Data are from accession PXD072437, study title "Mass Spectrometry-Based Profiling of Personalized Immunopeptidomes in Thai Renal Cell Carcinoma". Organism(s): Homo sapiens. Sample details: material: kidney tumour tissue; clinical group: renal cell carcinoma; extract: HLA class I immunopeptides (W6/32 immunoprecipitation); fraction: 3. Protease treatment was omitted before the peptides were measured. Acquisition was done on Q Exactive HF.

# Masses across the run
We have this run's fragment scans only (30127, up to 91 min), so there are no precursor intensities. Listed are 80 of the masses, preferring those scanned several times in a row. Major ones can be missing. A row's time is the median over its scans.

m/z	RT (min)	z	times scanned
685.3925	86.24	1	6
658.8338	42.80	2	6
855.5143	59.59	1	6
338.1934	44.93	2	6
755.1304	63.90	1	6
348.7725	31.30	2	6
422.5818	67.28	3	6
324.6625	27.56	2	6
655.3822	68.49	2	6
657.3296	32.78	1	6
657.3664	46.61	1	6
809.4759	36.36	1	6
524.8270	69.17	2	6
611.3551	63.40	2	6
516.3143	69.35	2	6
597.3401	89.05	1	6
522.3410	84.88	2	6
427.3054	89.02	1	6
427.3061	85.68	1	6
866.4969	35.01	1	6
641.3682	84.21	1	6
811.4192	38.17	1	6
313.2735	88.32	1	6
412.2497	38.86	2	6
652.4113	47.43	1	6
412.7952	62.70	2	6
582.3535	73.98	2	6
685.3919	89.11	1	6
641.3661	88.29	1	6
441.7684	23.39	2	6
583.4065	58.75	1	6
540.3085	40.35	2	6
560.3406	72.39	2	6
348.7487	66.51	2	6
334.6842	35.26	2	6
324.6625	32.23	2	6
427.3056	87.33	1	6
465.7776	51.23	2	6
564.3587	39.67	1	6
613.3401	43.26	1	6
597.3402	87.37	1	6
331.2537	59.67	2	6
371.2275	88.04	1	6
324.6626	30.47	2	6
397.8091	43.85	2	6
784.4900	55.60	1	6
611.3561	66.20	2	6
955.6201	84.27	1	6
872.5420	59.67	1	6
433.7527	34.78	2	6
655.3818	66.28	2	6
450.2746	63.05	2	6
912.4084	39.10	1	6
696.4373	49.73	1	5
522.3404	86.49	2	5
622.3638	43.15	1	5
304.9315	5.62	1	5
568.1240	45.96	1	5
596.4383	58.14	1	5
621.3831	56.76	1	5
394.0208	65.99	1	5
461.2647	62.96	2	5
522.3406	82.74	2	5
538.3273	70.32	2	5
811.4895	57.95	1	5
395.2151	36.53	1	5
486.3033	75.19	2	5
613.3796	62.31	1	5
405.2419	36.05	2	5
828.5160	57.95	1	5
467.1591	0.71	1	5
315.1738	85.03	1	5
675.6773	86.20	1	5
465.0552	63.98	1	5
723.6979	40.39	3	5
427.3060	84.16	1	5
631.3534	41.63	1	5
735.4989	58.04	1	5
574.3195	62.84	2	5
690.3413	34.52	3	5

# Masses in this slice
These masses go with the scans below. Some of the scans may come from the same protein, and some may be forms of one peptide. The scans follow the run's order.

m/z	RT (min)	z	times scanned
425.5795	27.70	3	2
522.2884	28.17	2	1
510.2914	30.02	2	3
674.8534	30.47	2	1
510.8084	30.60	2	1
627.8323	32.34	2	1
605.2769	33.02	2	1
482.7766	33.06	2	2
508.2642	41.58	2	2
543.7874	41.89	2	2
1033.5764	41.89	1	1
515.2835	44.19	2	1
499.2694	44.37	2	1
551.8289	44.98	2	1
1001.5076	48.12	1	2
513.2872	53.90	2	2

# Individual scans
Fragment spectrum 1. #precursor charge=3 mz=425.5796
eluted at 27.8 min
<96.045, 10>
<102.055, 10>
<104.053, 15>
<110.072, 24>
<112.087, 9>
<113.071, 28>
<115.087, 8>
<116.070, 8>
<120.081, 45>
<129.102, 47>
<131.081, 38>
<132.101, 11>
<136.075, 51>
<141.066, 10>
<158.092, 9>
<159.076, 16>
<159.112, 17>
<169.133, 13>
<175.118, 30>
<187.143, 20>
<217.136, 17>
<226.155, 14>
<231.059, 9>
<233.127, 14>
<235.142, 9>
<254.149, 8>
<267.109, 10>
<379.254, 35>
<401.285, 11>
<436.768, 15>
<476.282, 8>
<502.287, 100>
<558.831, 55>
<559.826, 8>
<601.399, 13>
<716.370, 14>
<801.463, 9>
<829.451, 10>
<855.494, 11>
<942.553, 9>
Possible peptides:
1) GTIMDRSIILR 0.99
Fragment annotation: y1 at 175.12, y3 at 401.29, y5 at 601.40, y6++ at 379.25, y7++ at 436.77, y8++ at 502.29, y9++ at 558.83, b2 at 159.08, y1-NH3 at 158.09, y7-NH3 at 855.49, b2-H2O at 141.07, b3-H2O at 254.15, a2 at 131.08, Imm-M at 104.05, Imm-R-NH3 at 112.09

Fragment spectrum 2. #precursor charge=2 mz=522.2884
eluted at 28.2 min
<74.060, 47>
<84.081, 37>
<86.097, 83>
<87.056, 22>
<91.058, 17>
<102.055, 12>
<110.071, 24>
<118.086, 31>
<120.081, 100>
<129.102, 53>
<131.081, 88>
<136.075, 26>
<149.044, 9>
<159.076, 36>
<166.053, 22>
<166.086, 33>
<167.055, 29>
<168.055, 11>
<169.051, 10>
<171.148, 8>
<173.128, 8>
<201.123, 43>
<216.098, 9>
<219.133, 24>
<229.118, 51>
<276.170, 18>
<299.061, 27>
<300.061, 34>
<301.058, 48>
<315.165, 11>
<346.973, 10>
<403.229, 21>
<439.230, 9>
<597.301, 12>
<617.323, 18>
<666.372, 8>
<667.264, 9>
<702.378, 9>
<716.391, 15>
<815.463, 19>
Possible peptides:
1) VEVVVDDRL 0.98
Fragment annotation: y3 at 403.23, y5 at 617.32, y6 at 716.39, y7 at 815.46, b2 at 229.12, a2 at 201.12, Imm-L/I at 86.10, Imm-E at 102.06

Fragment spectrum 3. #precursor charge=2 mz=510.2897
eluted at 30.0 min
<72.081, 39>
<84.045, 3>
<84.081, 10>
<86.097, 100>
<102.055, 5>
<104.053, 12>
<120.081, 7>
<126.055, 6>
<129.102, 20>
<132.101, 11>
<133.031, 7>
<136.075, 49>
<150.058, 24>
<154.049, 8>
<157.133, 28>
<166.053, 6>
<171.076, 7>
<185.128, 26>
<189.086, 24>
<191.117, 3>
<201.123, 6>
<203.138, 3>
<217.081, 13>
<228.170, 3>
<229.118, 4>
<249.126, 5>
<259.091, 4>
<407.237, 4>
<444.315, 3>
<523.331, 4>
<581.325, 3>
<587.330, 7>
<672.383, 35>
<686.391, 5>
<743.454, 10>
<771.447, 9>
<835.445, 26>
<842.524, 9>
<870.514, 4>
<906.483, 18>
Possible peptides:
1) IAYPRAVVM 0.99
Fragment annotation: y1 at 150.06, y2 at 249.13, y7 at 835.45, y8 at 906.48, b2 at 185.13, b6 at 672.38, b7 at 771.45, b8 at 870.51, a2 at 157.13, a7 at 743.45, a8 at 842.52, int PRAVV at 523.33, Imm-V at 72.08, Imm-L/I at 86.10, Imm-M at 104.05, Imm-Y at 136.08

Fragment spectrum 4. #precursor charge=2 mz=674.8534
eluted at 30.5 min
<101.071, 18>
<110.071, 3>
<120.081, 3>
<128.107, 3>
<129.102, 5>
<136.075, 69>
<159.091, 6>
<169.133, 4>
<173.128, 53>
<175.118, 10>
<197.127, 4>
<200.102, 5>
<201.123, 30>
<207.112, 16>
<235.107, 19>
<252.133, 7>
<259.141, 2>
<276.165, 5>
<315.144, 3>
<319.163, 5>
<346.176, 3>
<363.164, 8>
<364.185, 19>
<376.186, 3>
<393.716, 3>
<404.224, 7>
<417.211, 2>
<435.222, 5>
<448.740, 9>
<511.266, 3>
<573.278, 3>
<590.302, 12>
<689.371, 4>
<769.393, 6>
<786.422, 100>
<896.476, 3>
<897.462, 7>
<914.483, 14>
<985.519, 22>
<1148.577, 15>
Possible peptides:
1) SIYAQPVWQTR 0.99
Fragment annotation: y1 at 175.12, y2 at 276.17, y3 at 404.22, y4 at 590.30, y5 at 689.37, y6 at 786.42, y6++ at 393.72, y7 at 914.48, y8 at 985.52, y9 at 1148.58, b2 at 201.12, b3 at 364.19, b4 at 435.22, y2-NH3 at 259.14, y4-NH3 at 573.28, y6-NH3 at 769.39, y7-H2O at 896.48, y7-NH3 at 897.46, y7-H2O++ at 448.74, b3-H2O at 346.18, b4-H2O at 417.21, a2 at 173.13, int PV-CO at 169.13, int PV at 197.13, int AQ at 200.10, int YA-CO at 207.11, int YA at 235.11, int WQ at 315.14, int YAQ at 363.16, int QPVW at 511.27, Imm-Q at 101.07, Imm-Y at 136.08, Imm-W at 159.09

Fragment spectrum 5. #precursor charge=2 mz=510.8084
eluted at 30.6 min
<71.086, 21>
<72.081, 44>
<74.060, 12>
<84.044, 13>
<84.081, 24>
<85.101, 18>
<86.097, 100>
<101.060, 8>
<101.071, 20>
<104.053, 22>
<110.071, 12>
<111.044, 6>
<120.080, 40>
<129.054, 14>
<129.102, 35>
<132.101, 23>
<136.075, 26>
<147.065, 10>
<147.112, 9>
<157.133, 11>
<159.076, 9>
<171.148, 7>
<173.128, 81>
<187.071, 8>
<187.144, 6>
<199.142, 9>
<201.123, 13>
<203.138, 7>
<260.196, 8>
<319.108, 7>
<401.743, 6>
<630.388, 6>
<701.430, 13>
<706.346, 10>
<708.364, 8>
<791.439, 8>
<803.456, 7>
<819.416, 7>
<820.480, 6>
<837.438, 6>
Possible peptides:
1) TVQATFILK 0.75
2) TVQVVAYKL 0.15
Fragment annotation under the best match: y1 at 147.11, y2 at 260.20, y7 at 820.48, b2 at 201.12, y1-H2O at 129.10, y7-NH3 at 803.46, y7-H2O++ at 401.74, a1 at 74.06, a2 at 173.13, Imm-V at 72.08, Imm-Q-NH3 at 84.04, Imm-K-NH3 at 84.08, Imm-L/I at 86.10, Imm-Q at 101.07, Imm-F at 120.08

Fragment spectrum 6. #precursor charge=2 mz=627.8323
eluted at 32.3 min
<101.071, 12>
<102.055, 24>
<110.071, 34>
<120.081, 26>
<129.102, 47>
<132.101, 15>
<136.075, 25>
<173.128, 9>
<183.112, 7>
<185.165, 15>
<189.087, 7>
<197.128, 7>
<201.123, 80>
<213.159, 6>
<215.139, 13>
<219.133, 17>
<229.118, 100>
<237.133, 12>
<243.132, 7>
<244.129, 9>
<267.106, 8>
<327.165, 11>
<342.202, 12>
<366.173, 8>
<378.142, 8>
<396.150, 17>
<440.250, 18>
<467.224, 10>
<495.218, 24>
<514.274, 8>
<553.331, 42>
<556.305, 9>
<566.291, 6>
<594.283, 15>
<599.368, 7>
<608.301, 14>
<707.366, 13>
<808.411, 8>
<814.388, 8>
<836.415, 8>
Possible peptides:
1) VEIVEEHVTSL 0.99
Fragment annotation: y1 at 132.10, y2 at 219.13, y5 at 556.31, y7 at 814.39, b2 at 229.12, b3 at 342.20, b7 at 836.42, a2 at 201.12, int EHV at 366.17, int EEH-H2O at 378.14, int EEH at 396.15, int EHVT at 467.22, int VEEH at 495.22, Imm-E at 102.06, Imm-H at 110.07

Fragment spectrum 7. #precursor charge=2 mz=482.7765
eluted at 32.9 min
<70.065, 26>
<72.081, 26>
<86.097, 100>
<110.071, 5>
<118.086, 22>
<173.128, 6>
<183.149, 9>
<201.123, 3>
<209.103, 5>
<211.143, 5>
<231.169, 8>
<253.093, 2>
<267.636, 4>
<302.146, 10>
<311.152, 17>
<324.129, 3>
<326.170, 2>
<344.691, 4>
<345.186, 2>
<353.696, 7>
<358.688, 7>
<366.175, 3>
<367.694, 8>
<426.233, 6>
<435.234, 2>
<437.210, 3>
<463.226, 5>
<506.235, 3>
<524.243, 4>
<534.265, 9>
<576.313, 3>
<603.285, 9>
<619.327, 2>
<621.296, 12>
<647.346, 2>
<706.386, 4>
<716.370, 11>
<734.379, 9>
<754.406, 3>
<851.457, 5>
Possible peptides:
1) LPLDHASLV 0.99
Fragment annotation: y1 at 118.09, y2 at 231.17, y7 at 754.41, y8 at 851.46, y8++ at 426.23, b2 at 211.14, b5 at 576.31, b6 at 647.35, b7 at 734.38, b7++ at 367.69, b7-H2O at 716.37, b7-H2O++ at 358.69, a2 at 183.15, a7 at 706.39, int SL-CO at 173.13, int SL at 201.12, int HA at 209.10, int DH at 253.09, int DHA at 324.13, int PLD at 326.17, int LDH at 366.18, int LDHA at 437.21, int PLDH at 463.23, int PLDHA at 534.27, int PLDHAS at 621.30, Imm-P at 70.07, Imm-V at 72.08, Imm-L/I at 86.10, Imm-H at 110.07

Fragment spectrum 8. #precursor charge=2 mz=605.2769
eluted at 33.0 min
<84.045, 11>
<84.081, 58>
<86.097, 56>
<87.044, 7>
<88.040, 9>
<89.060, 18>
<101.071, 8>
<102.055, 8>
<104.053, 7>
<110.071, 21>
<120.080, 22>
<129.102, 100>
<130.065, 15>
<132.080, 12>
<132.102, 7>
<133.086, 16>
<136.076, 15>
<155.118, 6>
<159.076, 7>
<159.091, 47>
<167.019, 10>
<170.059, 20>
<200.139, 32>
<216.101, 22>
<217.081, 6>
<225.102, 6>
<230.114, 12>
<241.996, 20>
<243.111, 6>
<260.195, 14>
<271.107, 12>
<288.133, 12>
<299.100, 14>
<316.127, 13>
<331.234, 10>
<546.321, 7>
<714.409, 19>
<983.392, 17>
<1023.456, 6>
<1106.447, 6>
Possible peptides:
1) WEMDTSEAKL 0.99
Fragment annotation: y1 at 132.10, y2 at 260.20, y3 at 331.23, y9 at 1023.46, b2 at 316.13, a2 at 288.13, Imm-E-H2O at 84.05, Imm-K-NH3 at 84.08, Imm-L/I at 86.10, Imm-D at 88.04, Imm-E at 102.06, Imm-M at 104.05, Imm-W at 159.09

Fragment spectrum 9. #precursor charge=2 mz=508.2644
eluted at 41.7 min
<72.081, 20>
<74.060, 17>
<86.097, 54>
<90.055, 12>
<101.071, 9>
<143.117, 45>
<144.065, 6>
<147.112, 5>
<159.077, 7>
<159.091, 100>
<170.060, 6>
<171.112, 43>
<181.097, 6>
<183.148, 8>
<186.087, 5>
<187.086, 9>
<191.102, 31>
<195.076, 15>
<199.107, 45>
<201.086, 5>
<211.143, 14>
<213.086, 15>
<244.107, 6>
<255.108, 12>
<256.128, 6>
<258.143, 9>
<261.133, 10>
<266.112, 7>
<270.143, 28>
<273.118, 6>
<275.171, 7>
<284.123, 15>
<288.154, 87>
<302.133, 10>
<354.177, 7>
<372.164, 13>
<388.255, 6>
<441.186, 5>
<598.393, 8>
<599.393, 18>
Possible peptides:
1) GLWGQSVPTA 0.90
Fragment annotation: y1 at 90.06, y2 at 191.10, y3 at 288.15, b2 at 171.11, y3-H2O at 270.14, a2 at 143.12, int PT-H2O at 181.10, int GQ at 186.09, int PT at 199.11, int WG at 244.11, int GQS-H2O at 255.11, int GQS at 273.12, int WGQ at 372.16, Imm-V at 72.08, Imm-T at 74.06, Imm-L/I at 86.10, Imm-Q at 101.07, Imm-W at 159.09

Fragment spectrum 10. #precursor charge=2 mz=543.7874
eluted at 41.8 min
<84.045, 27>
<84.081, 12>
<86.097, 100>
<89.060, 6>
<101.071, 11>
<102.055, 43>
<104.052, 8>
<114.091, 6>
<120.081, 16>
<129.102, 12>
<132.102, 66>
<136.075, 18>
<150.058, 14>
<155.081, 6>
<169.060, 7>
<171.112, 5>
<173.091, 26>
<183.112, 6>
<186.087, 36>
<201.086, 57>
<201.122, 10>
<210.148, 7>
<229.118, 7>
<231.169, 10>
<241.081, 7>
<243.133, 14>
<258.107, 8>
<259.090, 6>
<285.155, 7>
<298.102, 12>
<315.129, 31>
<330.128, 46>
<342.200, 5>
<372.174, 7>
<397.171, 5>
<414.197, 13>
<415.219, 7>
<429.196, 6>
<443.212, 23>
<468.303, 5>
Possible peptides:
1) AEELVGQEVL 0.99
Fragment annotation: y1 at 132.10, y2 at 231.17, b2 at 201.09, b3 at 330.13, b4 at 443.21, y1-H2O at 114.09, y3-H2O at 342.20, a2 at 173.09, a4 at 415.22, int GQ at 186.09, int EV-CO at 201.12, int EV at 229.12, int EE-H2O at 241.08, int EL at 243.13, int QE at 258.11, int EE at 259.09, int VGQ at 285.16, int GQE at 315.13, int EEL at 372.17, int VGQE at 414.20, Imm-E-H2O at 84.05, Imm-L/I at 86.10, Imm-Q at 101.07, Imm-E at 102.06

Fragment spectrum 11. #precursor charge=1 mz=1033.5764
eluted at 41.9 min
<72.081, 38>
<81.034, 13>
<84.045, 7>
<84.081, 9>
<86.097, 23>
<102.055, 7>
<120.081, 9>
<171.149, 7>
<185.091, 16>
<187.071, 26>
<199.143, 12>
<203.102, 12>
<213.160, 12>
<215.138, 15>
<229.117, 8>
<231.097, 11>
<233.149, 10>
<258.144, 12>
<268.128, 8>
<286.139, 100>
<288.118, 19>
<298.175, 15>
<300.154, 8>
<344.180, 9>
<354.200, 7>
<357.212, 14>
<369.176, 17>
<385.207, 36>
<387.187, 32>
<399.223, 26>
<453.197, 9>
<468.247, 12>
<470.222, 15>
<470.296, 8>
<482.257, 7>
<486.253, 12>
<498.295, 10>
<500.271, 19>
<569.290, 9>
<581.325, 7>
Possible peptides:
1) GEVVLTTTTL 0.95
Fragment annotation: y2 at 233.15, b2 at 187.07, b3 at 286.14, b4 at 385.21, b5 at 498.30, y2-H2O at 215.14, b6-H2O at 581.33, a3 at 258.14, a4 at 357.21, a5 at 470.30, int VV-CO at 171.15, int TT-H2O at 185.09, int VV at 199.14, int TT at 203.10, int VL at 213.16, int EV at 229.12, Imm-V at 72.08, Imm-E-H2O at 84.05, Imm-L/I at 86.10, Imm-E at 102.06

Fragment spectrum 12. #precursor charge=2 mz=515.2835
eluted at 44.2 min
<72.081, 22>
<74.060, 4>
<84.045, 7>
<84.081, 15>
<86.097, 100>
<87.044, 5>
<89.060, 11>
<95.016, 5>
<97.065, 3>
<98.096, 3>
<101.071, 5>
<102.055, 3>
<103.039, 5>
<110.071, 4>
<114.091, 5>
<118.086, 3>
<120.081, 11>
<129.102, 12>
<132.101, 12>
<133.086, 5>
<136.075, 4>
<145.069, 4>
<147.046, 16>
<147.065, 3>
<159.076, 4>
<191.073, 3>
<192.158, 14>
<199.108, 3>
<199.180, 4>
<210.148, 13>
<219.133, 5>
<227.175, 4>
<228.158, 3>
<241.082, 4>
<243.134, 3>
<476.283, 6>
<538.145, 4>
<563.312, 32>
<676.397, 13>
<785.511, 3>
Possible peptides:
1) (-17.03)-QELLSRTSL 0.99
Fragment annotation: y1 at 132.10, y2 at 219.13, y4 at 476.28, y5 at 563.31, y6 at 676.40, b2 at 241.08, y1-H2O at 114.09, a1 at 84.05, int LL-CO at 199.18, int LL at 227.18, int EL at 243.13, Imm-T at 74.06, Imm-L/I at 86.10, Imm-Q at 101.07, Imm-E at 102.06

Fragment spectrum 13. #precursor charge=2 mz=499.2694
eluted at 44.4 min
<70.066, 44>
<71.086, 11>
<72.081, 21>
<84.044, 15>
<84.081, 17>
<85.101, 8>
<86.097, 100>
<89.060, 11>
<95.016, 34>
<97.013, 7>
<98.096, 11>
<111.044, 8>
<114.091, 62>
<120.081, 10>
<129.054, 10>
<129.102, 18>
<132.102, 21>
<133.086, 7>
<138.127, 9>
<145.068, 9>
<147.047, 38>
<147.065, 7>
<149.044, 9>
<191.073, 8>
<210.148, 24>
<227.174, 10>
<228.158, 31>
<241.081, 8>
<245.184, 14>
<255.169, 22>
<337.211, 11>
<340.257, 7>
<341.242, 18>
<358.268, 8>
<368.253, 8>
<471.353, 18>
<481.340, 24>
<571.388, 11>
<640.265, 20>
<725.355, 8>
Possible peptides:
1) (-17.03)-QEDAGRILI 0.85
Fragment annotation: y1 at 132.10, y2 at 245.18, y3 at 358.27, y5 at 571.39, b2 at 241.08, b6 at 640.27, y1-H2O at 114.09, y2-H2O at 227.17, y3-H2O at 340.26, a1 at 84.04, Imm-L/I at 86.10

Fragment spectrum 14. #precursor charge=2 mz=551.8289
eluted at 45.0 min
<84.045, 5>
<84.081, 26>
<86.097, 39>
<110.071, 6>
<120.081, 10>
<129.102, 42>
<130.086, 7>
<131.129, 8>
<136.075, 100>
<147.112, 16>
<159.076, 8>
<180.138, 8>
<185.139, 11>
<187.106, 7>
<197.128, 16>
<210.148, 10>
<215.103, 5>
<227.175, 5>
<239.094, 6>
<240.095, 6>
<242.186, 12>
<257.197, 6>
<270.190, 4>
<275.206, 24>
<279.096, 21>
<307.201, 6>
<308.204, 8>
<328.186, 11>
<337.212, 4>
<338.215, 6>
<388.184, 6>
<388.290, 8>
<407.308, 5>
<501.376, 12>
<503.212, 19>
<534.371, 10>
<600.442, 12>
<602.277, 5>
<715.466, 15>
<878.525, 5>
Possible peptides:
1) (-17.03)-QLYDVLIKK 0.99
Fragment annotation: y1 at 147.11, y2 at 275.21, y3 at 388.29, y4 at 501.38, y5 at 600.44, y6 at 715.47, y7 at 878.53, b3 at 388.18, b4 at 503.21, b5 at 602.28, y1-H2O at 129.10, y1-NH3 at 130.09, y2-H2O at 257.20, a1 at 84.05, a2 at 197.13, int DV-CO at 187.11, int DV at 215.10, int LI at 227.18, int IK at 242.19, int YD at 279.10, int DVL at 328.19, Imm-K-NH3 at 84.08, Imm-L/I at 86.10, Imm-Y at 136.08

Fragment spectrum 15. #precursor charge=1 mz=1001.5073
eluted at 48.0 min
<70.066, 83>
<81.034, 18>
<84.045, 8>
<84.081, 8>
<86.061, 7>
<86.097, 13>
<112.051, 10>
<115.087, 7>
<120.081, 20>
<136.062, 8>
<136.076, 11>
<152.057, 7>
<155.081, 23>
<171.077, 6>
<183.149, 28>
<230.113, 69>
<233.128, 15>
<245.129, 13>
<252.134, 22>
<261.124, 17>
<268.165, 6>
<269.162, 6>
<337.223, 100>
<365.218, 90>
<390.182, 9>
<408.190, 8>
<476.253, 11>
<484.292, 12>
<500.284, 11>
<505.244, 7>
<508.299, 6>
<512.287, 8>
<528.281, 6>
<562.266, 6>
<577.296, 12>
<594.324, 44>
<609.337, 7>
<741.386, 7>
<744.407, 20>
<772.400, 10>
Possible peptides:
1) YPFPGPIPN 0.99
Fragment annotation: y2 at 230.11, y6 at 594.32, y7 at 741.39, b2 at 261.12, b3 at 408.19, b4 at 505.24, b5 at 562.27, b7 at 772.40, y6-NH3 at 577.30, a2 at 233.13, a7 at 744.41, int PG at 155.08, int PF at 245.13, int PGP at 252.13, int GPI at 268.17, int PGPI at 365.22, int PFPGPI at 609.34, Imm-P at 70.07, Imm-L/I at 86.10, Imm-F at 120.08, Imm-Y at 136.08

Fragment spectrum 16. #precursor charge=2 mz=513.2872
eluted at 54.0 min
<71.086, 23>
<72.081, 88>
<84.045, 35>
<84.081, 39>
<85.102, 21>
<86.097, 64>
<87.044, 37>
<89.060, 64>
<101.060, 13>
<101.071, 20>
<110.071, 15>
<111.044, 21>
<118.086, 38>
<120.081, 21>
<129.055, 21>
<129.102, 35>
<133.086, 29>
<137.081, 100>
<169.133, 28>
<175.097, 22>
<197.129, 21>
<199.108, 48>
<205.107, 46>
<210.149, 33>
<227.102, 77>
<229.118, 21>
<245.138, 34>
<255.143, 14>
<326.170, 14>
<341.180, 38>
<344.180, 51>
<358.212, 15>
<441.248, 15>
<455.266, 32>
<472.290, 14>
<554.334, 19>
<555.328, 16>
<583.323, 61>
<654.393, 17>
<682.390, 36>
Possible peptides:
1) VPPFLQPEV 0.99
Fragment annotation: y1 at 118.09, y3 at 344.18, b2 at 197.13, b4 at 441.25, b5 at 554.33, b6 at 682.39, y2-H2O at 229.12, y3-H2O at 326.17, a2 at 169.13, a6 at 654.39, int PFL at 358.21, int PPFL at 455.27, int PPFLQ at 583.32, Imm-V at 72.08, Imm-E-H2O at 84.05, Imm-L/I at 86.10, Imm-Q at 101.07, Imm-F at 120.08

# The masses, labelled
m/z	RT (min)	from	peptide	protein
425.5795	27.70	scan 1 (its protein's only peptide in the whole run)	GTIMDRSIILR	UBE4B (rests on one peptide)
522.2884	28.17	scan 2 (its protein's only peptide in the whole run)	VEVVVDDRL	CAPN2 (rests on one peptide)
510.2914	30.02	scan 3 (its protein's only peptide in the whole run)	IAYPRAVVM	SLC6A13 (rests on one peptide)
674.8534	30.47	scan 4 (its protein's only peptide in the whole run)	SIYAQPVWQTR	KLHL32 (rests on one peptide)
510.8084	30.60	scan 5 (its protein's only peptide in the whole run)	TVQATFILK (uncertain)	TECPR2, if the peptide is right (rests on one peptide)
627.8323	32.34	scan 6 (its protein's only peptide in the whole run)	VEIVEEHVTSL	ZNF407 (rests on one peptide)
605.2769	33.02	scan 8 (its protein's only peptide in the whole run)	WEMDTSEAKL	YLPM1 (rests on one peptide)
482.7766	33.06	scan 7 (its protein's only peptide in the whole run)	LPLDHASLV	SETD1A (rests on one peptide)
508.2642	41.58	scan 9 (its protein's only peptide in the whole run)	GLWGQSVPTA	TNFRSF10D (rests on one peptide)
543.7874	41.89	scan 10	AEELVGQEVL	PLAAT3
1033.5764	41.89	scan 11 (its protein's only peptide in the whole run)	GEVVLTTTTL	CDHR5 (rests on one peptide)
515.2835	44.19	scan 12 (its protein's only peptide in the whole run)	(-17.03)-QELLSRTSL	PPFIBP1 (or a close relative) (rests on one peptide)
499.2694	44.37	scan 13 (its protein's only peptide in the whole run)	(-17.03)-QEDAGRILI	NAGK (rests on one peptide)
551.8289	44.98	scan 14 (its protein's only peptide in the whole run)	(-17.03)-QLYDVLIKK	MGAM (rests on one peptide)
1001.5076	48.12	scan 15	YPFPGPIPN	CSN2 of Bos taurus, a contaminant
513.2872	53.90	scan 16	VPPFLQPEV	CSN2 of Bos taurus, a contaminant

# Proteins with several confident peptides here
- Scans 15 and 16: 2 peptides of Beta-casein (CSN2, P02666, Bos taurus), a common contaminant. These scans cover residues 75-83 and 99-107 of its 224 residues.